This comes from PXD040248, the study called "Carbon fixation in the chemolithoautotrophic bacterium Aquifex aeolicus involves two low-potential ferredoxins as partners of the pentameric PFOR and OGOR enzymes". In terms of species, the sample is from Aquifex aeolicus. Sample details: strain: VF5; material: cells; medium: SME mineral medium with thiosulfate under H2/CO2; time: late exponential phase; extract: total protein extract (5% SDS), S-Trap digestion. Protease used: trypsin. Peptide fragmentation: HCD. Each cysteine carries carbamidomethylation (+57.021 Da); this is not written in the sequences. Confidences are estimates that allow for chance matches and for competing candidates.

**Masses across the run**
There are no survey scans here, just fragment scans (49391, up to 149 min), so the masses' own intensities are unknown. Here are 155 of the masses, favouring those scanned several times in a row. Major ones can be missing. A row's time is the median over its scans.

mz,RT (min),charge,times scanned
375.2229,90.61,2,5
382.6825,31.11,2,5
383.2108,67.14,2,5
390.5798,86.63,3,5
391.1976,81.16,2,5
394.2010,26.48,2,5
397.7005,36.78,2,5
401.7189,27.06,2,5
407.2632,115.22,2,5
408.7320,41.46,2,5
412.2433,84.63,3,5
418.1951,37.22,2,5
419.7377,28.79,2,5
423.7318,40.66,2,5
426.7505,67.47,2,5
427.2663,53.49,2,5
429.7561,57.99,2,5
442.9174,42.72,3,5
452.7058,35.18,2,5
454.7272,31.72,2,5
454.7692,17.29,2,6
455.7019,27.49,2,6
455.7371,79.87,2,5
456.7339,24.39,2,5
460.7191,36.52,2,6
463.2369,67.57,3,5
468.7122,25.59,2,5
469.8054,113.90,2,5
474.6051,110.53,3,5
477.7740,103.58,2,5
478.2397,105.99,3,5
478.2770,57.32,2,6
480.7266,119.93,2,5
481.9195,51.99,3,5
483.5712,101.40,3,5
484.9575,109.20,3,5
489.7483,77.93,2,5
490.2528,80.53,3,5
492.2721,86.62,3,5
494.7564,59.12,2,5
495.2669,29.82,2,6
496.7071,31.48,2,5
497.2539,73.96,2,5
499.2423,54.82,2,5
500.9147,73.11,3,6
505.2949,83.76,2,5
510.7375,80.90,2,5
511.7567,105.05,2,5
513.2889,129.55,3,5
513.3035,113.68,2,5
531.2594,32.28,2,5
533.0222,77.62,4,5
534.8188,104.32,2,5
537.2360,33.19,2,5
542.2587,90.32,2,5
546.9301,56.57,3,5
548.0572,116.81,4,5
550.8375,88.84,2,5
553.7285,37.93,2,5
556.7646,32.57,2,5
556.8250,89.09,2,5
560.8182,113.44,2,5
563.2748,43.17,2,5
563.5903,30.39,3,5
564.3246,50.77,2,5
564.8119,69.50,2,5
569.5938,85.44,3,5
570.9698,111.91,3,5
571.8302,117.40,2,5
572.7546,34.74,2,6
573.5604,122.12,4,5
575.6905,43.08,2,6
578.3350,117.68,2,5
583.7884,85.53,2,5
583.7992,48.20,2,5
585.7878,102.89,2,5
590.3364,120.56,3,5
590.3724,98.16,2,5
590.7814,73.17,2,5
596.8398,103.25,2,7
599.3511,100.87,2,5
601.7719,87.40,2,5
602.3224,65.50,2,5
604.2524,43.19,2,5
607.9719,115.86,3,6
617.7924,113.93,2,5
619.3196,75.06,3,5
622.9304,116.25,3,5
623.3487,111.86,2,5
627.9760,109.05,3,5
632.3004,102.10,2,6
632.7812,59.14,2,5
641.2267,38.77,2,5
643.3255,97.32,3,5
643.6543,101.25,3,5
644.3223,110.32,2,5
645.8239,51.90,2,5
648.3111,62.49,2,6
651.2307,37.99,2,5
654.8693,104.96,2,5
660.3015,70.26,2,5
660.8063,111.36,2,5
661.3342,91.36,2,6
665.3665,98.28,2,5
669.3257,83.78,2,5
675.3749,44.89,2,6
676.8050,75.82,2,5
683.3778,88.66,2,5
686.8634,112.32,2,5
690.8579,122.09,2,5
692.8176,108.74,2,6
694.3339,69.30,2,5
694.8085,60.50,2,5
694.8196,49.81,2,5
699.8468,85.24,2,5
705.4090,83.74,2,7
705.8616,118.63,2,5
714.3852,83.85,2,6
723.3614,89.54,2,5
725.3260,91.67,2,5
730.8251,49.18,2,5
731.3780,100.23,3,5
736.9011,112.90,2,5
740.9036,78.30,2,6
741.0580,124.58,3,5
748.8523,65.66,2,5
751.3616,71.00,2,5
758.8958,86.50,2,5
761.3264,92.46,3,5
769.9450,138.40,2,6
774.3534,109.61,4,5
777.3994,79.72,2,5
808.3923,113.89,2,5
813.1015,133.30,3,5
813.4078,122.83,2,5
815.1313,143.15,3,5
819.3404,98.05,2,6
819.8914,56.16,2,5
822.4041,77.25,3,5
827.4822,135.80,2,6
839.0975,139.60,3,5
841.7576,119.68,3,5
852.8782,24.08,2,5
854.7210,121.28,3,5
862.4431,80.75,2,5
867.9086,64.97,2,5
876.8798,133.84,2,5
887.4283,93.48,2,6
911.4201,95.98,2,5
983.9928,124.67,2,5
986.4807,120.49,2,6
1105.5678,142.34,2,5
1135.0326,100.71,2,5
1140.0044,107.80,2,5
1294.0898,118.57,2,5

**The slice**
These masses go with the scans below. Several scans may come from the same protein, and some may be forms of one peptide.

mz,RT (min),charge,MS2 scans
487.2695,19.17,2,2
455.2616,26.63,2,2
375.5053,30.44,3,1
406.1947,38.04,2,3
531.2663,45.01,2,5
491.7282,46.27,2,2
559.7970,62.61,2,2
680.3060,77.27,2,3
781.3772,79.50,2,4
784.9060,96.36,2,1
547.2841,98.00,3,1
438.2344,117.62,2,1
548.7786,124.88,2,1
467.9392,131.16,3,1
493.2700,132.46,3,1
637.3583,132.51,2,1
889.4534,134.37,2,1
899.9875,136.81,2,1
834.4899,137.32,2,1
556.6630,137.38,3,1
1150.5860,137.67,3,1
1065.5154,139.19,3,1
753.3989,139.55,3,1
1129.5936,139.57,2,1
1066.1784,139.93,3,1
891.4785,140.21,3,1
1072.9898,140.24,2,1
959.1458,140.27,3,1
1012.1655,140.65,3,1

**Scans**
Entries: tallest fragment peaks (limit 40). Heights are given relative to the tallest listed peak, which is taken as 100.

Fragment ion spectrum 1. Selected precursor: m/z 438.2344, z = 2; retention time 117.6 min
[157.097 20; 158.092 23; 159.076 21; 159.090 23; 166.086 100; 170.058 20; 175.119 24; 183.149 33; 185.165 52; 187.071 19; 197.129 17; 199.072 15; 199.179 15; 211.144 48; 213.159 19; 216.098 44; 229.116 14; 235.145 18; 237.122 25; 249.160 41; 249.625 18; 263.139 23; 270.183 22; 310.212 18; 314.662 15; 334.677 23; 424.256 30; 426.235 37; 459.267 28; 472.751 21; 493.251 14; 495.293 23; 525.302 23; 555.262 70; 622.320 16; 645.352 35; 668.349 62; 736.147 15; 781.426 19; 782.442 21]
Peak labels: {"166.086": "y1 +F", "237.122": "y2 +A", "216.098": "b2 +TN", "426.235": "b4 +PL", "525.302": "b5 +V", "199.072": "b2-NH3", "622.320": "b6-NH3", "310.212": "PLV internal", "424.256": "NPLV internal", "495.293": "PLVNA internal"}
Possible peptides:
- TNPLVNAF (near certain, 99%)
Source protein: Phosphoribosylformylglycinamidine synthase subunit PurL (purL, O67691)

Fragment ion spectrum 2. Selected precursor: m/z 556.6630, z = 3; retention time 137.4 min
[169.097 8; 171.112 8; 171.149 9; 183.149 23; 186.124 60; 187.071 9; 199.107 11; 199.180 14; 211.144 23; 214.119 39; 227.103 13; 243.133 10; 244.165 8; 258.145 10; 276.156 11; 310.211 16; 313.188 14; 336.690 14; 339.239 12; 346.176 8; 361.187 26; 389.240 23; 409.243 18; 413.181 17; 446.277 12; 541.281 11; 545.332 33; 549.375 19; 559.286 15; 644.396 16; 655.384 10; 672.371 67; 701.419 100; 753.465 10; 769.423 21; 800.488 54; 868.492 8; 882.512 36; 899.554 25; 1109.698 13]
Peak labels: {"276.156": "y2 +EK", "389.240": "y3 +L", "545.332": "y5 +GV", "644.396": "y6 +V", "701.419": "y7 +G", "800.488": "y8 +V", "899.554": "y9 +V", "1109.698": "y11 +PI", "214.119": "b2 +NV", "361.187": "b3 +F", "559.286": "b5 +PT", "769.423": "b7 +PI", "868.492": "b8 +V", "258.145": "y2-H2O", "541.281": "b5-H2O", "186.124": "a2", "171.112": "PT-CO internal", "183.149": "PI-CO internal", "199.107": "PT internal", "211.144": "PI internal", "243.133": "LE internal", "310.211": "PIV internal", "313.188": "VGVG internal", "346.176": "FPT internal", "409.243": "PTPI internal"}
Possible peptides:
- NVFPTPIVVGVGVLEK (near certain, 99%)
Source protein: Phosphoribosylformylglycinamidine synthase subunit PurL (purL, O67691)
Another precursor seems to contribute: KPIPLFGEIPEWLK/3 at m/z 556.32, with b3 339.239, y3 446.277, b5 549.375, y5 672.371, b7 753.465, b8 882.512

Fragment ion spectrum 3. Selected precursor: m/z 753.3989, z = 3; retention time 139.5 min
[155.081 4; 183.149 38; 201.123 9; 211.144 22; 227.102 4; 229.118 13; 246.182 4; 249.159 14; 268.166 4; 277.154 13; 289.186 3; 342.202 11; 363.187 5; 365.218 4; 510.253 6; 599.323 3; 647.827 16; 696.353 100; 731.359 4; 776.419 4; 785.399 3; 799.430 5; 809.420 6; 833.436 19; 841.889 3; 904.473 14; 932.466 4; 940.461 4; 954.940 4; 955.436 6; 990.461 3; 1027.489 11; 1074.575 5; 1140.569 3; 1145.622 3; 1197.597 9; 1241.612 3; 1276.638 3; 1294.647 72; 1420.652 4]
Peak labels: {"289.186": "y3 +AAK", "776.419": "y8", "833.436": "y9 +G", "904.473": "y10 +A", "1074.575": "y12 +GL", "1145.622": "y13 +A", "229.118": "b2 +DL", "342.202": "b3 +I", "1241.612": "b13", "201.123": "a2"}
Possible peptides:
- DLIVGMQDLGAAGLAGSASEIAAK (very likely, 90%)
Source protein: Phosphoribosylformylglycinamidine synthase subunit PurL (purL, O67691)

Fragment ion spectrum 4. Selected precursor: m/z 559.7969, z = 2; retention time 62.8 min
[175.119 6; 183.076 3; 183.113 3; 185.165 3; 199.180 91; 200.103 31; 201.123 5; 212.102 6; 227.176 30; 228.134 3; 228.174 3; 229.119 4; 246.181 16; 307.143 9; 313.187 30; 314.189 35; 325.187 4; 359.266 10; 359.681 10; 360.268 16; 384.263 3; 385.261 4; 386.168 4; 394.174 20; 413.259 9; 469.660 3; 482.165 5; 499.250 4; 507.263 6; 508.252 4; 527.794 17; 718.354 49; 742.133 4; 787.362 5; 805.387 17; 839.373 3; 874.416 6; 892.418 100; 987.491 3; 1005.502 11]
Peak labels: {"307.143": "y2 +CK", "394.174": "y3 +S", "507.263": "y4 +I", "718.354": "y6 +PN", "359.681": "y6²⁺", "805.387": "y7 +S", "892.418": "y8 +S", "1005.502": "y9 +L", "227.176": "b2 +LL", "874.416": "y8-H2O", "987.491": "y9-H2O", "199.180": "a2", "183.113": "LS-H2O internal", "201.123": "LS internal", "212.102": "PN internal", "228.134": "NI internal", "325.187": "PNI internal", "386.168": "SSPN internal"}
Possible peptides:
- LLSSPNISCK (near certain, 99%)
Source protein: Phosphoribosylformylglycinamidine synthase subunit PurL (purL, O67691)

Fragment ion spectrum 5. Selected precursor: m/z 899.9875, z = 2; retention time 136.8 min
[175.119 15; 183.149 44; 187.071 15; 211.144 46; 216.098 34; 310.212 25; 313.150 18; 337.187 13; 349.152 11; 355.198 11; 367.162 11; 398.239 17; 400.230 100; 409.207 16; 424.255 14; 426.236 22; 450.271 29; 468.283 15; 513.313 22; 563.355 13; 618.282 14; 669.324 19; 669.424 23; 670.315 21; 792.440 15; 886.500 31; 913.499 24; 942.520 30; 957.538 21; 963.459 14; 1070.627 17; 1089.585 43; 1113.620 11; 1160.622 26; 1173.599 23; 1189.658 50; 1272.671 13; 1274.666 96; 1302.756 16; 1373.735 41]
Against scan 1, the neutral mass is about 923.51 Da heavier. Recurring here: scan 1's b2 and b4. Moved by the same mass: scan 1's y1 to 1089.585 (y10 here), y2 to 1160.622 (y11 here).
Peak labels: {"175.119": "y1 +R", "400.230": "y4 +PAG", "513.313": "y5 +I", "942.520": "y9", "1089.585": "y10 +F", "1160.622": "y11 +A", "1274.666": "y12 +N", "1373.735": "y13 +V", "792.440": "y15²⁺ +PL", "216.098": "b2 +TN", "313.150": "b3 +P", "426.236": "b4 +L", "409.207": "b4-NH3", "398.239": "a4", "183.149": "PL-CO internal", "211.144": "PL internal", "310.212": "PLV internal", "424.255": "NPLV internal"}
Possible peptides:
- TNPLVNAFCLGVIPAGR (near certain, 99%)
Source protein: Phosphoribosylformylglycinamidine synthase subunit PurL (purL, O67691)

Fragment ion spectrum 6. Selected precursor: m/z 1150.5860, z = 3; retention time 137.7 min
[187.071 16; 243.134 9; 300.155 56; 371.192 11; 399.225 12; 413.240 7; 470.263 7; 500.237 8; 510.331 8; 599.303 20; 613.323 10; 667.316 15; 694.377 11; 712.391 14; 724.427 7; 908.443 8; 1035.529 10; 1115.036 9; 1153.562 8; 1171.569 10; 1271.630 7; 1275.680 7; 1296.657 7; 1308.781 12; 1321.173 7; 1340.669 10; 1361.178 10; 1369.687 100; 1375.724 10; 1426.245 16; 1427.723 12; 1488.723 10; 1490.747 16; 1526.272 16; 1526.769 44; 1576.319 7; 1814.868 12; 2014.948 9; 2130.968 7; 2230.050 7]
Peak labels: {"667.316": "y5", "1340.669": "y10", "1814.868": "y14", "2014.948": "y16 +EA", "1115.036": "y18²⁺ +VD", "1171.569": "y19²⁺ +I", "1271.630": "y21²⁺ +SL", "1321.173": "y22²⁺ +V", "1369.687": "y23²⁺ +P", "1426.245": "y24²⁺ +L", "1490.747": "y25²⁺ +E", "1526.272": "y26²⁺ +A", "187.071": "b2 +GE", "300.155": "b3 +L", "399.225": "b4 +V", "470.263": "b5 +A", "599.303": "b6 +E", "712.391": "b7 +L", "1361.178": "y23-NH3²⁺", "694.377": "b7-H2O", "243.134": "EL internal", "413.240": "ELVA internal", "510.331": "PVSLI internal", "1526.769": "y26²⁺ 13C"}
Possible peptides:
- GELVAELPVSLIVDEAPVYDRPYKEPEYMK (very likely, 90%)
Source protein: Phosphoribosylformylglycinamidine synthase subunit PurL (purL, O67691)

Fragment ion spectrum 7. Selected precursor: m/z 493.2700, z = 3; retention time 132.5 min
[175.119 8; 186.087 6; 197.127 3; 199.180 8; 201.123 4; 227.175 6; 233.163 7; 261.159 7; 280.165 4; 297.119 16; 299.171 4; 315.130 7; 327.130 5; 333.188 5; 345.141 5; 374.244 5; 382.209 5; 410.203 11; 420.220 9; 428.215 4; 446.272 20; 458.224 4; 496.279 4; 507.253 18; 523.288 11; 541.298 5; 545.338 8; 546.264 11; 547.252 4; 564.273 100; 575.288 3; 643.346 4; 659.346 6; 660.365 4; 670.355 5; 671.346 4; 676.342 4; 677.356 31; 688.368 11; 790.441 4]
Peak labels: {"175.119": "y1 +R", "333.188": "y3 +TG", "420.220": "y4 +S", "507.253": "y5 +S", "564.273": "y6 +G", "677.356": "y7 +I", "790.441": "y8 +L", "315.130": "b3 +EGQ", "428.215": "b4 +L", "541.298": "b5 +L", "688.368": "b6 +F", "546.264": "y6-H2O", "547.252": "y6-NH3", "659.346": "y7-H2O", "297.119": "b3-H2O", "410.203": "b4-H2O", "523.288": "b5-H2O", "670.355": "b6-H2O", "186.087": "GQ internal", "199.180": "LL-CO internal", "227.175": "LL internal", "233.163": "LF-CO internal", "261.159": "LF internal", "299.171": "GQL internal", "374.244": "LLF internal"}
Possible peptides:
- EGQLLFLIGSSTGR (near certain, 99%)
Source protein: Phosphoribosylformylglycinamidine synthase subunit PurL (purL, O67691)

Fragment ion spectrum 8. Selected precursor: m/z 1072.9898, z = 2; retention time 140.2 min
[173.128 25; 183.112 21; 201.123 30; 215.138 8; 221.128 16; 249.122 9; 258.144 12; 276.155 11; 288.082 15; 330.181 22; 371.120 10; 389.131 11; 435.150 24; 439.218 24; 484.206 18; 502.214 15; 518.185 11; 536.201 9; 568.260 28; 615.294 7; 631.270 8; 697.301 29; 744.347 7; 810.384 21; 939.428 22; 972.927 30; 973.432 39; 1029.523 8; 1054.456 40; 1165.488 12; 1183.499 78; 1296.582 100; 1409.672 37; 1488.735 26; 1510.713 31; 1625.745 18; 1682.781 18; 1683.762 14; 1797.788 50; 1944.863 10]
Peak labels: {"276.155": "y2 +EK", "439.218": "y3 +Y", "568.260": "y4 +E", "697.301": "y5 +E", "810.384": "y6 +L", "939.428": "y7 +E", "1054.456": "y8 +D", "1183.499": "y9 +E", "1296.582": "y10 +L", "1409.672": "y11 +L", "1510.713": "y12 +T", "1625.745": "y13 +D", "1797.788": "y15 +N(deam)G", "1944.863": "y16 +F", "972.927": "y16²⁺", "201.123": "b2 +VT", "258.144": "y2-H2O", "1165.488": "y9-H2O", "183.112": "b2-H2O", "330.181": "b3-H2O", "173.128": "a2", "215.138": "TL internal", "221.128": "TF-CO internal", "249.122": "TF internal", "288.082": "N(deam)GD internal", "389.131": "N(deam)GDT internal", "435.150": "FN(deam)GD internal", "973.432": "y16²⁺ 13C"}
Possible peptides:
- VTFN(deam)GDTLLEDELEEYEK (very likely, 95%)
Source protein: Phosphoribosylformylglycinamidine synthase subunit PurL (purL, O67691)

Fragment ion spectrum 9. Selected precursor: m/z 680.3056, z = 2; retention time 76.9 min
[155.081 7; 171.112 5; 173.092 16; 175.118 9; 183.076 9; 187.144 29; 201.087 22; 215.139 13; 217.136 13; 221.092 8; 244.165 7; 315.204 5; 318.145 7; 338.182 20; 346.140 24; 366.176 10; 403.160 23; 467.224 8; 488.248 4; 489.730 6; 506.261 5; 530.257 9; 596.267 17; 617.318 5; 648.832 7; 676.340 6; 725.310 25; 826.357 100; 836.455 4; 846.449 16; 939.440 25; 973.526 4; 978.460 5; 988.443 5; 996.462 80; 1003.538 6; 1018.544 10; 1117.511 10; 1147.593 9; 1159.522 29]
Peak labels: {"175.118": "y1 +R", "338.182": "y2 +Y", "467.224": "y3 +E", "596.267": "y4 +E", "725.310": "y5 +E", "826.357": "y6 +T", "939.440": "y7 +L", "996.462": "y8 +G", "1159.522": "y9 +Y", "201.087": "b2 +EA", "978.460": "y8-H2O", "489.730": "y8-H2O²⁺", "183.076": "b2-H2O", "346.140": "b3-H2O", "403.160": "b4-H2O", "173.092": "a2", "171.112": "GL internal", "187.144": "LT-CO internal", "215.139": "LT internal", "221.092": "YG internal"}
Possible peptides:
- EAYGLTEEEYR (near certain, 99%)
Source protein: Phosphoribosylformylglycinamidine synthase subunit PurL (purL, O67691)

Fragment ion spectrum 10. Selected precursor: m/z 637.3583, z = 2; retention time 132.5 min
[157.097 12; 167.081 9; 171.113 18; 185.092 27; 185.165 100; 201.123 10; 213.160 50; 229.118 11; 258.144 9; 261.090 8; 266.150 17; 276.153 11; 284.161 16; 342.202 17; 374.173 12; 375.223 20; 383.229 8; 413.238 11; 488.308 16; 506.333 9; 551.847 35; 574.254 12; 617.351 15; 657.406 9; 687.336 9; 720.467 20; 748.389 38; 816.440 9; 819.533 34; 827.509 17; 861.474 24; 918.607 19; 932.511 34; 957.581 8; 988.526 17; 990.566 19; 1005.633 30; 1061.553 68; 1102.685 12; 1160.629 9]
Peak labels: {"276.153": "y2 +EK", "375.223": "y3 +V", "488.308": "y4 +I", "617.351": "y5 +E", "748.389": "y6 +M", "861.474": "y7 +I", "932.511": "y8 +A", "1061.553": "y9 +E", "1160.629": "y10 +V", "213.160": "b2 +LV", "342.202": "b3 +E", "413.238": "b4 +A", "258.144": "y2-H2O", "185.165": "a2", "201.123": "VE-CO internal", "229.118": "VE internal", "261.090": "ME internal", "374.173": "IME internal"}
Possible peptides:
- LVEAIMEIVEK (near certain, 99%)
Source protein: Phosphoribosylformylglycinamidine synthase subunit PurL (purL, O67691)
Another precursor seems to contribute: VAPSVVTIFVIK/2 at m/z 636.90, with b2 171.113, y4 506.333, y6 720.467, y7 819.533, y8 918.607, y9 1005.633, y10 1102.685

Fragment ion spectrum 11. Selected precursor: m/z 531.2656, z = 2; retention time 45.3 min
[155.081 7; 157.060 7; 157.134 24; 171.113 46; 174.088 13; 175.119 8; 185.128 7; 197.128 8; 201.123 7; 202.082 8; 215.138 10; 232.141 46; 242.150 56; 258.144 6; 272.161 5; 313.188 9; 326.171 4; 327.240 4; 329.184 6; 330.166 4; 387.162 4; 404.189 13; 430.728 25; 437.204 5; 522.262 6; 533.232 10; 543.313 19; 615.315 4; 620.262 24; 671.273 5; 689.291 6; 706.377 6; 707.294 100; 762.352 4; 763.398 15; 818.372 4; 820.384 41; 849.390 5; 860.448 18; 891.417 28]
Peak labels: {"175.119": "y1 +R", "232.141": "y2 +G", "404.189": "y4 +GN(deam)", "533.232": "y5 +E", "620.262": "y6 +S", "707.294": "y7 +S", "820.384": "y8 +I", "891.417": "y9 +A", "171.113": "b2 +GI", "242.150": "b3 +A", "387.162": "y4-NH3", "689.291": "y7-H2O", "437.204": "y9-H2O²⁺", "522.262": "precursor-H2O²⁺", "157.134": "IA-CO internal", "185.128": "IA internal", "201.123": "IS internal", "272.161": "AIS internal"}
Possible peptides:
- GIAISSEGN(deam)GR (near certain, 99%)
Source protein: Phosphoribosylformylglycinamidine synthase subunit PurL (purL, O67691)

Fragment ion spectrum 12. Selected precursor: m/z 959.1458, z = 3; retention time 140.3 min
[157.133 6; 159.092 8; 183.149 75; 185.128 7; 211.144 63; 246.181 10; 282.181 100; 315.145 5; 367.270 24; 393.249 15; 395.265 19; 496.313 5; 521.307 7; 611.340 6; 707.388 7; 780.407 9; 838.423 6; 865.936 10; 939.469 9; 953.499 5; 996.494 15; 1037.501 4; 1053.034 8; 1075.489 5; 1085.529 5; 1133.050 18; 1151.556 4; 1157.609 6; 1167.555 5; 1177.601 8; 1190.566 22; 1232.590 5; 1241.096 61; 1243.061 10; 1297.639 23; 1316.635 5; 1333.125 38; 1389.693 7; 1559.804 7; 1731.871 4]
Peak labels: {"246.181": "y2 +VK", "393.249": "y3 +F", "521.307": "y4 +Q", "707.388": "y5 +W", "838.423": "y6 +M", "1177.601": "y9 +PEI", "1559.804": "y12 +PER", "780.407": "y12²⁺", "865.936": "y14²⁺ +GN", "939.469": "y15²⁺ +F", "996.494": "y16²⁺ +N", "1053.034": "y17²⁺ +L", "1133.050": "y18²⁺ +C", "1190.566": "y19²⁺ +D", "1241.096": "y20²⁺ +T", "1297.639": "y21²⁺ +I", "1389.693": "y23²⁺ +LA", "211.144": "b2 +PL", "282.181": "b3 +A", "395.265": "b4 +I", "496.313": "b5 +T", "611.340": "b6 +D", "1316.635": "b12", "183.149": "a2", "367.270": "a4", "157.133": "LA-CO internal", "185.128": "LA internal", "315.145": "WQ internal", "159.092": "Imm-W"}
Possible peptides:
- PLAITDCLNFGNPERPEIMWQFVK (near certain, 99%)
Source protein: Phosphoribosylformylglycinamidine synthase subunit PurL (purL, O67691)

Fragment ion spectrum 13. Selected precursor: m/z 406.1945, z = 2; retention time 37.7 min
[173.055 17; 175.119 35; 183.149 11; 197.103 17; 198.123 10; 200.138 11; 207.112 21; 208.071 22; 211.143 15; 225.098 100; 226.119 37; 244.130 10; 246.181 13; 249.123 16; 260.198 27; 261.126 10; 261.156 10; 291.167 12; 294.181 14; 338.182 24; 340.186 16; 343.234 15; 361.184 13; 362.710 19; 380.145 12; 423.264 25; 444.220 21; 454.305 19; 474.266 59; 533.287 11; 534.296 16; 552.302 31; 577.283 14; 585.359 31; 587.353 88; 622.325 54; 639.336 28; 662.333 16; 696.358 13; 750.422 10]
Peak labels: {"260.198": "y2 +LK", "423.264": "y3 +Y", "552.302": "y4 +E", "639.336": "y5 +S", "696.358": "y6 +G", "173.055": "b2 +DG", "534.296": "y4-H2O"}
Possible peptides:
- DGSEYLK (near certain, 99%)
Source protein: Phosphoribosylformylglycinamidine synthase subunit PurL (purL, O67691)

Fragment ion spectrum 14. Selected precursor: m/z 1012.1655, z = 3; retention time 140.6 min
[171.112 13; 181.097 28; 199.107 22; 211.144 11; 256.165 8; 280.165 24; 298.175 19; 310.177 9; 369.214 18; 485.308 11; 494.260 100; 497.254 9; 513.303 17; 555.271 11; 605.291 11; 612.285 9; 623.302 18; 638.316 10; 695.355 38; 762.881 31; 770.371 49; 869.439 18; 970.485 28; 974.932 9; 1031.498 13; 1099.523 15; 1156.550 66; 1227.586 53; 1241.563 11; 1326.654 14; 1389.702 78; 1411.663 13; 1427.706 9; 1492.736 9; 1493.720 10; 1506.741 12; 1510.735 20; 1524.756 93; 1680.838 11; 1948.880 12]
Peak labels: {"310.177": "y2 +YK", "199.107": "y3²⁺ +S", "494.260": "y4 +P", "623.302": "y5 +E", "770.371": "y6 +F", "869.439": "y7 +V", "970.485": "y8 +T", "1099.523": "y9 +E", "1156.550": "y10 +G", "1227.586": "y11 +A", "1326.654": "y12 +V", "1427.706": "y13 +T", "1524.756": "y14 +P", "762.881": "y14²⁺", "1680.838": "y16 +GV", "256.165": "b3 +GVV", "513.303": "b6 +SGI", "1241.563": "b12", "1411.663": "b14 +IG", "1510.735": "b15 +V", "605.291": "y5-H2O", "1506.741": "y14-H2O", "1492.736": "b15-H2O", "1493.720": "b15-NH3", "485.308": "a6", "171.112": "GI internal", "280.165": "VPT-H2O internal", "298.175": "VPT internal", "369.214": "PTVA internal"}
Possible peptides:
- GVVSGISFYGNCIGVPTVAGETVFEPSYK (near certain, 99%)
Source protein: Phosphoribosylformylglycinamidine synthase subunit PurL (purL, O67691)

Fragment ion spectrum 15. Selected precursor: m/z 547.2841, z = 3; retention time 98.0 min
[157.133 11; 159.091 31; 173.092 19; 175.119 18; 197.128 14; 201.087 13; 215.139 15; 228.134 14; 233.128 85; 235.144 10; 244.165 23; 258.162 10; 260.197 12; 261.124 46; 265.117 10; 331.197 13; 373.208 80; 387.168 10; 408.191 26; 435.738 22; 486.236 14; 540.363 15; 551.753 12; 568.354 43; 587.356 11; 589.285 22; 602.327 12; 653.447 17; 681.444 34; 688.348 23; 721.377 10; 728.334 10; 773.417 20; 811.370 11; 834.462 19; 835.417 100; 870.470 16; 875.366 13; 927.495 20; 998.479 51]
Peak labels: {"587.356": "y6", "773.417": "y8 +GE", "870.470": "y9 +P", "435.738": "y9²⁺", "927.495": "y10 +G", "201.087": "b2 +AE", "387.168": "b3 +W", "486.236": "b4 +V", "173.092": "a2", "159.091": "Imm-W"}
Possible peptides:
- AEWVVQGPGENAGVVK (very likely, 90%)
Source protein: Phosphoribosylformylglycinamidine synthase subunit PurL (purL, O67691)

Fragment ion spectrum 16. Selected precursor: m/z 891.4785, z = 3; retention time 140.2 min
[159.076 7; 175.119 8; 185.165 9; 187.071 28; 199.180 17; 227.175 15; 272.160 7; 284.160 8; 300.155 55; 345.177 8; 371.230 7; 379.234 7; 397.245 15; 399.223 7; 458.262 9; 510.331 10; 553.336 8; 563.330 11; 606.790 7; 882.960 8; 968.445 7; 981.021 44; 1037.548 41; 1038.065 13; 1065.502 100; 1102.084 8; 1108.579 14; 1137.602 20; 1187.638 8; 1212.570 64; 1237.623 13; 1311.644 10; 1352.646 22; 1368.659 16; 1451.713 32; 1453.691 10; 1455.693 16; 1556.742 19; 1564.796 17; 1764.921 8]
Compared with scan 6, the neutral mass is about 777.32 Da lighter. The peaks in common include scan 6's b2, b3 and b4. Moved by the same mass, divided by the ion's charge: that scan's y14 to 1037.548 (y8 here), y16 to 1237.623 (y10 here), y21²⁺ to 882.960 (y15²⁺ here), y23²⁺ to 981.021 (y17²⁺ here), y25²⁺ to 1102.084 (y19²⁺ here).
Peak labels: {"563.330": "y4", "1037.548": "y8", "1108.579": "y9 +A", "1237.623": "y10 +E", "1352.646": "y11 +D", "1451.713": "y12 +V", "1564.796": "y13 +I", "1764.921": "y15 +SL", "882.960": "y15²⁺", "981.021": "y17²⁺ +PV", "1102.084": "y19²⁺ +EL", "1137.602": "y20²⁺ +A", "187.071": "b2 +GE", "300.155": "b3 +L", "399.223": "b4 +V", "159.076": "a2", "272.160": "a3", "371.230": "a4", "284.160": "PVS internal", "397.245": "LPVS internal", "510.331": "PVSLI internal"}
Possible peptides:
- GELVAELPVSLIVDEAPVYDRPYK (near certain, 99%)
Source protein: Phosphoribosylformylglycinamidine synthase subunit PurL (purL, O67691)
Another precursor seems to contribute: ILTSGVFPSALEFMDR/2 at m/z 891.96, with y1 175.119, b2 227.175, y8 968.445, y9 1065.502, y10 1212.570, y11 1311.644, y12 1368.659, y13 1455.693, y14 1556.742

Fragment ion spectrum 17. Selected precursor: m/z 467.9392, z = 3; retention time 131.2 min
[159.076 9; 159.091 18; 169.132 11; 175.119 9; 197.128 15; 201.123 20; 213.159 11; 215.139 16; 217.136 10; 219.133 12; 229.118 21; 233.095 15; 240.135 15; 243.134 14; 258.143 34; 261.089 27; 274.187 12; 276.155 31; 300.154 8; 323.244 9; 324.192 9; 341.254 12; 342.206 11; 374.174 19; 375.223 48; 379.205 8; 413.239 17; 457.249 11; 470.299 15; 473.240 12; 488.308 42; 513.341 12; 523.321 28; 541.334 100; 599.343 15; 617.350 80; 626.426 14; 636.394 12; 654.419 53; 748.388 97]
Against scan 10, this peptide measures about 128.09 Da heavier. Shared peaks include scan 10's y2, y3, y4, y5 and y6. Moved by the same mass: scan 10's b2 to 341.254 (b3 here), b3 to 470.299 (b4 here), b4 to 541.334 (b5 here).
Peak labels: {"276.155": "y2 +EK", "375.223": "y3 +V", "488.308": "y4 +I", "617.350": "y5 +E", "748.388": "y6 +M", "341.254": "b3 +KLV", "470.299": "b4 +E", "541.334": "b5 +A", "654.419": "b6 +I", "258.143": "y2-H2O", "599.343": "y5-H2O", "323.244": "b3-H2O", "523.321": "b5-H2O", "513.341": "a5", "626.426": "a6", "201.123": "VE-CO internal", "213.159": "LV internal", "215.139": "EI-CO internal", "229.118": "VE internal", "233.095": "ME-CO internal", "243.134": "EI internal", "261.089": "ME internal", "300.154": "VEA internal", "374.174": "IME internal", "413.239": "LVEA internal", "473.240": "MEIV internal"}
Possible peptides:
- KLVEAIMEIVEK (near certain, 99%)
Source protein: Phosphoribosylformylglycinamidine synthase subunit PurL (purL, O67691)

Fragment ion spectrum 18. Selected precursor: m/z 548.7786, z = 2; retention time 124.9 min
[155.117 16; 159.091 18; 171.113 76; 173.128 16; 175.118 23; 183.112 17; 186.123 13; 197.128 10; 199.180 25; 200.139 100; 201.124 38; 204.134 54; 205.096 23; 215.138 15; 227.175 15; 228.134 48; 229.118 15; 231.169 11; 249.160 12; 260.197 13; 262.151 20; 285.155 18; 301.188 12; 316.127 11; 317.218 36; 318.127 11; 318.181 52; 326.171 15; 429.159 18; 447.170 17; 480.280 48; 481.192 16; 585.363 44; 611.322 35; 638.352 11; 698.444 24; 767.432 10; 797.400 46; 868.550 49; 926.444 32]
Peak labels: {"204.134": "y2 +GK", "317.218": "y3 +I", "480.280": "y4 +Y", "611.322": "y5 +M", "797.400": "y6 +W", "926.444": "y7 +E", "171.113": "b2 +GL", "186.123": "y2-H2O", "429.159": "EWM-H2O internal", "447.170": "EWM internal", "481.192": "WMY internal", "159.091": "Imm-W"}
Possible peptides:
- GLEWMYIGK (near certain, 99%)
Source protein: Phosphoribosylformylglycinamidine synthase subunit PurL (purL, O67691)

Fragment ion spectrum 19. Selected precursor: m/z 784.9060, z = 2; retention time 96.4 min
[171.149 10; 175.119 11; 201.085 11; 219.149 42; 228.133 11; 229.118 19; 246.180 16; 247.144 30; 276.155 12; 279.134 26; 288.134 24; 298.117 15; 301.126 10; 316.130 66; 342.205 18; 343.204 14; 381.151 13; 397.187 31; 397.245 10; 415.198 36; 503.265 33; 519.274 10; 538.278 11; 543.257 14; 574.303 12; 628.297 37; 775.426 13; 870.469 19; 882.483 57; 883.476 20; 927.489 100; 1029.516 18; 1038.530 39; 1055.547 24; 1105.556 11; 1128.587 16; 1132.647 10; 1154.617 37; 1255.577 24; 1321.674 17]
Compared with scan 15, the neutral mass is about 71.03 Da lighter. Shared peaks include scan 15's y9 and y10. Shifted by that mass: scan 15's b3 to 316.130 (b2 here), b4 to 415.198 (b3 here).
Peak labels: {"246.180": "y2 +VK", "870.469": "y9", "927.489": "y10 +G", "1055.547": "y11 +Q", "1154.617": "y12 +V", "316.130": "b2 +EW", "415.198": "b3 +V", "1038.530": "y11-NH3", "519.274": "y11-H2O²⁺", "298.117": "b2-H2O", "397.187": "b3-H2O", "288.134": "a2", "228.133": "VQ internal"}
Possible peptides:
- EWVVQGPGENAGVVK (very likely, 90%)
Source protein: Phosphoribosylformylglycinamidine synthase subunit PurL (purL, O67691)

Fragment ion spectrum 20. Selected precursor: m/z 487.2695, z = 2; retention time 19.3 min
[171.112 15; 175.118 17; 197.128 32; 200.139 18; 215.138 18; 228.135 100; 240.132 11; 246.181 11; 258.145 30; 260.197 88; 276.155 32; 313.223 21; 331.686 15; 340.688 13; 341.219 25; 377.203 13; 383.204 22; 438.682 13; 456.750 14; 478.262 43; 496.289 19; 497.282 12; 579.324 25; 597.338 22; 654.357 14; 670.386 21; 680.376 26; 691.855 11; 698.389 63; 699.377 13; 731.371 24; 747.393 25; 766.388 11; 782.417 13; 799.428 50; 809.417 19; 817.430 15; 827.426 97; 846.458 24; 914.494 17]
Peak labels: {"276.155": "y2 +EK", "377.203": "y3 +T", "817.430": "y7", "383.204": "b3 +RPE", "496.289": "b4 +L", "597.338": "b5 +T", "698.389": "b6 +T", "827.426": "b7 +E", "258.145": "y2-H2O", "799.428": "y7-H2O", "240.132": "b4-NH3²⁺", "579.324": "b5-H2O", "680.376": "b6-H2O", "340.688": "b6-H2O²⁺", "809.417": "b7-H2O", "670.386": "a6", "478.262": "precursor-H2O²⁺", "197.128": "LT-H2O internal", "215.138": "LT internal"}
Possible peptides:
- RPELTTEK (near certain, 99%)
Source protein: Phosphoribosylformylglycinamidine synthase subunit PurL (purL, O67691)

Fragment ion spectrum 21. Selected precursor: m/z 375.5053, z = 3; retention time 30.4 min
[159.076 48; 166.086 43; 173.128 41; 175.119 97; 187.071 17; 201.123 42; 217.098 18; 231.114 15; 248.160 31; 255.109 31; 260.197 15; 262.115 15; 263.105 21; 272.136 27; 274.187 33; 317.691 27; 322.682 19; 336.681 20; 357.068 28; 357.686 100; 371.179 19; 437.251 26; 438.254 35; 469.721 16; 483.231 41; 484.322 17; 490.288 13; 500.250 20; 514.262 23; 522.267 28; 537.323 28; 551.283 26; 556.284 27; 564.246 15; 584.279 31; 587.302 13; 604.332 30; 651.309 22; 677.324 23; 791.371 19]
Peak labels: {"248.160": "y2 +TK", "514.262": "y4 +HE", "677.324": "y5 +Y", "791.371": "y6 +N", "469.721": "y7²⁺ +F", "187.071": "b2 +GE", "159.076": "a2"}
Possible peptides:
- GEFNYHETK (very likely, 90%)
Source protein: Phosphoribosylformylglycinamidine synthase subunit PurL (purL, O67691)

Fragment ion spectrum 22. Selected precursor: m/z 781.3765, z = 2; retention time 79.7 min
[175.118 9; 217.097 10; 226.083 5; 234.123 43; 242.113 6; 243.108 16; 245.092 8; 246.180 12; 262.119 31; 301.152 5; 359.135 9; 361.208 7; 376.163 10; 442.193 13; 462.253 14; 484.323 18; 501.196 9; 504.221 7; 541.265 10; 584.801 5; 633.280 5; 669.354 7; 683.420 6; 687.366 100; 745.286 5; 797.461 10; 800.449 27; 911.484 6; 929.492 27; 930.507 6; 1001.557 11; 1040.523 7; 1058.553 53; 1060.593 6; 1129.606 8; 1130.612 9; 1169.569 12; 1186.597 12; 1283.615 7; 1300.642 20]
Peak labels: {"246.180": "y2 +VK", "361.208": "y3 +D", "462.253": "y4 +T", "687.366": "y6 +PQ", "800.449": "y7 +L", "929.492": "y8 +E", "1186.597": "y10 +QE", "1300.642": "y11 +N", "262.119": "b2 +NF", "376.163": "b3 +N", "504.221": "b4 +Q", "669.354": "y6-H2O", "911.484": "y8-H2O", "1040.523": "y9-H2O", "1169.569": "y10-NH3", "584.801": "y10-H2O²⁺", "1283.615": "y11-NH3", "245.092": "b2-NH3", "359.135": "b3-NH3", "745.286": "b6-NH3", "234.123": "a2", "243.108": "NQ internal", "442.193": "PQTD internal", "501.196": "NQEE internal", "541.265": "PQTDV internal"}
Possible peptides:
- NFNQEELPQTDVK (near certain, 99%)
Source protein: Phosphoribosylformylglycinamidine synthase subunit PurL (purL, O67691)

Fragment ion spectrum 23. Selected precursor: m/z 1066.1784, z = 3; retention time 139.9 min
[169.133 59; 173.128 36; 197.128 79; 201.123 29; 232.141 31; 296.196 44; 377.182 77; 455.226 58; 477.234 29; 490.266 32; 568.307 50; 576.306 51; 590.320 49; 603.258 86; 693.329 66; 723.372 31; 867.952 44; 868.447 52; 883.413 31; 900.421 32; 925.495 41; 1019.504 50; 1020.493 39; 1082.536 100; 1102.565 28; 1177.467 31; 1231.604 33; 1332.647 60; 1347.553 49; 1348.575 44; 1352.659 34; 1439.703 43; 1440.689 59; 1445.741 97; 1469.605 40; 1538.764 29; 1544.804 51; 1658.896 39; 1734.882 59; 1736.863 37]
Peak labels: {"1082.536": "y9", "1352.659": "y12 +GNV", "1439.703": "y13 +S", "1538.764": "y14 +V", "1734.882": "y16 +PV", "867.952": "y16²⁺", "1177.467": "b11", "1347.553": "b13 +LG", "296.196": "PVV internal", "868.447": "y16²⁺ 13C"}
Possible peptides:
- AVEGMAEACEELGIPVVSGNVSLYNETVEK selected as M+2 (toss-up, 60%)
Source protein: Phosphoribosylformylglycinamidine synthase subunit PurL (purL, O67691), if the peptide is right

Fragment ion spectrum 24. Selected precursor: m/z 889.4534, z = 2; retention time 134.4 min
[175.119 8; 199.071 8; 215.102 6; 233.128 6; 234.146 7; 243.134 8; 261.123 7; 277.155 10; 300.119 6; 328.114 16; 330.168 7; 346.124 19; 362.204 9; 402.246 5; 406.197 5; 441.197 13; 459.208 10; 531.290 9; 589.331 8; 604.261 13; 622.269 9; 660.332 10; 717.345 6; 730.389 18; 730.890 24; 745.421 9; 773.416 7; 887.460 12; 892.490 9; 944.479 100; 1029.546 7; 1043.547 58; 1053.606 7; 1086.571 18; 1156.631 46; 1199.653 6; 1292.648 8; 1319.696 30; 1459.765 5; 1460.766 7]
Peak labels: {"175.119": "y1 +R", "402.246": "y3 +NL", "531.290": "y4 +E", "660.332": "y5 +E", "773.416": "y6 +L", "887.460": "y7 +N", "944.479": "y8 +G", "1043.547": "y9 +V", "1156.631": "y10 +L", "1319.696": "y11 +Y", "346.124": "b3 +ESE", "459.208": "b4 +L", "622.269": "b5 +Y", "199.071": "b2-H2O", "328.114": "b3-H2O", "441.197": "b4-H2O", "604.261": "b5-H2O", "717.345": "b6-H2O", "243.134": "EL internal", "277.155": "LY internal", "330.168": "SEL internal", "406.197": "ELY internal"}
Possible peptides:
- ESELYLVGNLEENLR (near certain, 99%)
Source protein: Phosphoribosylformylglycinamidine synthase subunit PurL (purL, O67691)

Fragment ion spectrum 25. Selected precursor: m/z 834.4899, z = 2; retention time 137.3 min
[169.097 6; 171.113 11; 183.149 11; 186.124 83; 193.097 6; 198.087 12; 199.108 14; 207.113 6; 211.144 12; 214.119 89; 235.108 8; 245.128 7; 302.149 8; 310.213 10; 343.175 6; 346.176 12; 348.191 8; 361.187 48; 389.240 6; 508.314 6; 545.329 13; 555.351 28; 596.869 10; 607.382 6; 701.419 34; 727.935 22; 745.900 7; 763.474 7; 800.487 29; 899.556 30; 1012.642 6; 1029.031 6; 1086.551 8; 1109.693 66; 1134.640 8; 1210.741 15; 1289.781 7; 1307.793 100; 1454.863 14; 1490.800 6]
Same neutral mass as scan 2, in a different charge state and at about the same time. Shared peaks include that scan's b2, b3, y3, y5, y7, y8, y9 and y11.
Peak labels: {"389.240": "y3 +LEK", "545.329": "y5 +GV", "701.419": "y7 +GV", "800.487": "y8 +V", "899.556": "y9 +V", "1012.642": "y10 +I", "1109.693": "y11 +P", "555.351": "y11²⁺", "1210.741": "y12 +T", "1307.793": "y13 +P", "1454.863": "y14 +F", "727.935": "y14²⁺", "214.119": "b2 +NV", "361.187": "b3 +F", "596.869": "y12-H2O²⁺", "1289.781": "y13-H2O", "343.175": "b3-H2O", "186.124": "a2", "171.113": "PT-CO internal", "183.149": "PI-CO internal", "199.108": "PT internal", "211.144": "PI internal", "245.128": "FP internal", "310.213": "PIV internal", "346.176": "FPT internal", "508.314": "PTPIV internal", "607.382": "PTPIVV internal"}
Possible peptides:
- NVFPTPIVVGVGVLEK (near certain, 99%)
Source protein: Phosphoribosylformylglycinamidine synthase subunit PurL (purL, O67691)

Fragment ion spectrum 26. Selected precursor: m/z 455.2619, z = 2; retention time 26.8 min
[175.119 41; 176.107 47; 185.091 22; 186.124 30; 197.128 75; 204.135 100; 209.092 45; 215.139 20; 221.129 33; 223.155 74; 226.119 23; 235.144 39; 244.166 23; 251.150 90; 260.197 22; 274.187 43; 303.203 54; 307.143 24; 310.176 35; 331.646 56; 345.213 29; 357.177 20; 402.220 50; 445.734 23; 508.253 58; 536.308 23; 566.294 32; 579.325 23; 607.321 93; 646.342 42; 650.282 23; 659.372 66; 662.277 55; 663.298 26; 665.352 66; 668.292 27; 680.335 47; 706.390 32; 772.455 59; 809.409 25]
Peak labels: {"204.135": "y2 +GK", "303.203": "y3 +V", "659.372": "y7", "772.455": "y8 +L", "251.150": "b2 +HL", "508.253": "b5 +EGA", "607.321": "b6 +V", "706.390": "b7 +V", "186.124": "y2-H2O", "223.155": "a2", "579.325": "a6", "357.177": "EGAV internal"}
Possible peptides:
- HLEGAVVGK (near certain, 99%)
Source protein: Phosphoribosylformylglycinamidine synthase subunit PurL (purL, O67691)

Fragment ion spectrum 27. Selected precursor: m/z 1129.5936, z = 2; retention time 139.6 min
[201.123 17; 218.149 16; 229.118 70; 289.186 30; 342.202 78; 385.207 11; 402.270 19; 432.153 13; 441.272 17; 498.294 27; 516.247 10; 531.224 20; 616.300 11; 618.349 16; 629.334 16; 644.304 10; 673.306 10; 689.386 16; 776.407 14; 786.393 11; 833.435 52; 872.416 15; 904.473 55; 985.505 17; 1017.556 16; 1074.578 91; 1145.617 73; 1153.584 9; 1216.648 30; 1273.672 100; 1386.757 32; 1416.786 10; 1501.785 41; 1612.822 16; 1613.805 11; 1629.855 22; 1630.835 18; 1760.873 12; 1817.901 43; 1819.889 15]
The same neutral mass as scan 3, at another charge and at about the same time. Recurring here: that scan's b2, b3, y3, y8, y9, y10, y12 and y13.
Peak labels: {"218.149": "y2 +AK", "289.186": "y3 +A", "402.270": "y4 +I", "618.349": "y6 +SE", "689.386": "y7 +A", "776.407": "y8 +S", "833.435": "y9 +G", "904.473": "y10 +A", "1017.556": "y11 +L", "1074.578": "y12 +G", "1145.617": "y13 +A", "1216.648": "y14 +A", "1273.672": "y15 +G", "1386.757": "y16 +L", "1501.785": "y17 +D", "1629.855": "y18 +Q", "1760.873": "y19 +M", "1817.901": "y20 +G", "229.118": "b2 +DL", "342.202": "b3 +I", "441.272": "b4 +V", "498.294": "b5 +G", "629.334": "b6 +M", "872.416": "b8 +QD", "985.505": "b9 +L", "1612.822": "y18-NH3", "201.123": "a2", "385.207": "EIAA internal", "432.153": "GMQD internal"}
Possible peptides:
- DLIVGMQDLGAAGLAGSASEIAAK (near certain, 99%)
Source protein: Phosphoribosylformylglycinamidine synthase subunit PurL (purL, O67691)

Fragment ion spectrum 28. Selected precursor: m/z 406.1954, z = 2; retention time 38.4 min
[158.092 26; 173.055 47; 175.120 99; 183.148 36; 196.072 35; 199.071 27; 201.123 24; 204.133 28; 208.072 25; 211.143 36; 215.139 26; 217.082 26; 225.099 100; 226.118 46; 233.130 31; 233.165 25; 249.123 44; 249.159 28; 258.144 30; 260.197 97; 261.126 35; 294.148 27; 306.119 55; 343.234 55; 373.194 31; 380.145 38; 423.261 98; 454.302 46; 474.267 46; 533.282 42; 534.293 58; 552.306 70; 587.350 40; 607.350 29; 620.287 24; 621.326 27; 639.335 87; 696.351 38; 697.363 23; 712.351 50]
The same precursor as scan 13. Recurring here: scan 13's b2, y2, y3, y4, y5 and y6.
Peak labels: {"260.197": "y2 +LK", "423.261": "y3 +Y", "552.306": "y4 +E", "639.335": "y5 +S", "696.351": "y6 +G", "173.055": "b2 +DG", "534.293": "y4-H2O", "621.326": "y5-H2O", "380.145": "SEY internal"}
Possible peptides:
- DGSEYLK (near certain, 99%)
Source protein: Phosphoribosylformylglycinamidine synthase subunit PurL (purL, O67691)

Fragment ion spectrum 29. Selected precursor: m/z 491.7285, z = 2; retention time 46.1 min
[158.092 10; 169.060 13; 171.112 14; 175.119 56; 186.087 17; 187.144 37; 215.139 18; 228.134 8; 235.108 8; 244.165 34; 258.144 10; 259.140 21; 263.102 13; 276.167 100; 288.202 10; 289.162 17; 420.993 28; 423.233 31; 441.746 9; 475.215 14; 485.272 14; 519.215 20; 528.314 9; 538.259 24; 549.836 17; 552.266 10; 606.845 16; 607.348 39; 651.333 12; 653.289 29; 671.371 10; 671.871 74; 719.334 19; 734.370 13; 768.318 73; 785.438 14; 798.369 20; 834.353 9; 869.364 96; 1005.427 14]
Peak labels: {"175.119": "y1 +R", "423.233": "y3 +TF", "538.259": "y4 +D", "653.289": "y5 +D", "768.318": "y6 +D", "869.364": "y7 +T", "215.139": "b2 +IT", "158.092": "y1-NH3", "187.144": "a2"}
Possible peptides:
- ITDDDTFR (near certain, 99%)
Source protein: Phosphoribosylformylglycinamidine synthase subunit PurL (purL, O67691)

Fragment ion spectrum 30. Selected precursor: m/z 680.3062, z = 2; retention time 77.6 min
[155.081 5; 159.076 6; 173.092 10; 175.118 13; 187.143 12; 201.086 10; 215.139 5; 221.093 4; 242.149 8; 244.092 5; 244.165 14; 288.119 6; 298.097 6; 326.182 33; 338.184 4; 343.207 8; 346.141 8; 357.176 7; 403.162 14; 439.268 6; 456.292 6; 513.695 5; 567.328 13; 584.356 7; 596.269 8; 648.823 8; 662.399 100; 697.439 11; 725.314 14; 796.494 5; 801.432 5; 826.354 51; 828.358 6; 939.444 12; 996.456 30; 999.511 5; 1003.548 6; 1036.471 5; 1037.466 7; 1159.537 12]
Same precursor as scan 9. Shared peaks include scan 9's y1, y2, y4, y5, y6, y7, y8 and y9.
Peak labels: {"175.118": "y1 +R", "338.184": "y2 +Y", "596.269": "y4 +EE", "725.314": "y5 +E", "826.354": "y6 +T", "939.444": "y7 +L", "996.456": "y8 +G", "1159.537": "y9 +Y", "201.086": "b2 +EA", "346.141": "b3-H2O", "403.162": "b4-H2O", "173.092": "a2"}
Possible peptides:
- EAYGLTEEEYR (near certain, 99%)
Source protein: Phosphoribosylformylglycinamidine synthase subunit PurL (purL, O67691)

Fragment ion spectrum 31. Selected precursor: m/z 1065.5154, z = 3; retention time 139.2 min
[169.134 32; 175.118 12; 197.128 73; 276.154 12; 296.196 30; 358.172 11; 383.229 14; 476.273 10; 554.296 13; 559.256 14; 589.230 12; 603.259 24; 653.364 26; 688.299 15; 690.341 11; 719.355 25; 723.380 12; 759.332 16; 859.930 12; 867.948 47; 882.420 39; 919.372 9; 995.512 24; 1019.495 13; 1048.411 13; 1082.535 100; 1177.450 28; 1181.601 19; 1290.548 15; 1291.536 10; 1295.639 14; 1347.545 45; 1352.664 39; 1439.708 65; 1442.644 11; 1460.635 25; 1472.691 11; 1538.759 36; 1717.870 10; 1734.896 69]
Peak labels: {"276.154": "y2 +EK", "476.273": "y4 +TV", "719.355": "y6 +NE", "882.420": "y7 +Y", "995.512": "y8 +L", "1082.535": "y9 +S", "1181.601": "y10 +V", "1295.639": "y11 +N", "1352.664": "y12 +G", "1439.708": "y13 +S", "1538.759": "y14 +V", "1734.896": "y16 +PV", "867.948": "y16²⁺", "559.256": "b6", "688.299": "b7 +E", "759.332": "b8 +A", "919.372": "b9 +C", "1048.411": "b10 +E", "1177.450": "b11 +E", "1290.548": "b12 +L", "1347.545": "b13 +G", "1460.635": "b14 +I", "1717.870": "y16-NH3", "1442.644": "b14-H2O", "169.134": "PV-CO internal", "197.128": "PV internal", "296.196": "PVV internal", "358.172": "VSGN internal", "383.229": "PVVS internal", "554.296": "PVVSGN internal"}
Possible peptides:
- AVEGMAEACEELGIPVVSGNVSLYNETVEK (near certain, 99%)
Source protein: Phosphoribosylformylglycinamidine synthase subunit PurL (purL, O67691)

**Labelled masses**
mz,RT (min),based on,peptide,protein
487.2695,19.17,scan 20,RPELTTEK,purL
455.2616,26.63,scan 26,HLEGAVVGK,purL
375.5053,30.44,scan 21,GEFNYHETK,purL
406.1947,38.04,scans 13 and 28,DGSEYLK,purL
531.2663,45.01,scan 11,GIAISSEGN(deam)GR,purL
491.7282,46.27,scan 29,ITDDDTFR,purL
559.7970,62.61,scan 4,LLSSPNISCK,purL
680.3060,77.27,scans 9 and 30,EAYGLTEEEYR,purL
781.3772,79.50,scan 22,NFNQEELPQTDVK,purL
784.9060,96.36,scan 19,EWVVQGPGENAGVVK,purL
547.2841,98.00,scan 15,AEWVVQGPGENAGVVK,purL
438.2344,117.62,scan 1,TNPLVNAF,purL
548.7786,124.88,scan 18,GLEWMYIGK,purL
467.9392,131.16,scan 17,KLVEAIMEIVEK,purL
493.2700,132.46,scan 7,EGQLLFLIGSSTGR,purL
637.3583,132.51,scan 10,LVEAIMEIVEK,purL
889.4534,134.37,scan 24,ESELYLVGNLEENLR,purL
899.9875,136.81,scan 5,TNPLVNAFCLGVIPAGR,purL
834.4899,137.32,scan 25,NVFPTPIVVGVGVLEK,purL
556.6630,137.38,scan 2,NVFPTPIVVGVGVLEK,purL
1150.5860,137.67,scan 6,GELVAELPVSLIVDEAPVYDRPYKEPEYMK,purL
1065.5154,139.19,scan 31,AVEGMAEACEELGIPVVSGNVSLYNETVEK,purL
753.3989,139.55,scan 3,DLIVGMQDLGAAGLAGSASEIAAK,purL
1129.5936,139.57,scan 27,DLIVGMQDLGAAGLAGSASEIAAK,purL
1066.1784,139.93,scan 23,AVEGMAEACEELGIPVVSGNVSLYNETVEK selected as M+2 (uncertain),"purL, if the peptide is right"
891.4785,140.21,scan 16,GELVAELPVSLIVDEAPVYDRPYK,purL
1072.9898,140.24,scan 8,VTFN(deam)GDTLLEDELEEYEK,purL
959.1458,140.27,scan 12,PLAITDCLNFGNPERPEIMWQFVK,purL
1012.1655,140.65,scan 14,GVVSGISFYGNCIGVPTVAGETVFEPSYK,purL

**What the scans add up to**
- Scans 1, 2, 3, 4, 5, 6, 7, 8, 9, 10, 11, 12, 13, 14, 15, 16, 17, 18, 19, 20, 21, 22, 24, 25, 26, 27, 28, 29, 30 and 31: 26 peptides of Phosphoribosylformylglycinamidine synthase subunit PurL (purL, O67691). These scans cover residues 6-16, 58-73, 127-135, 140-185, 194-207, 241-276, 329-345, 350-379, 383-395, 401-410, 443-461, 489-542, 547-562, 574-588, 590-596, 698-706 and 715-732 of its 745 residues. Scan 23 may belong here too.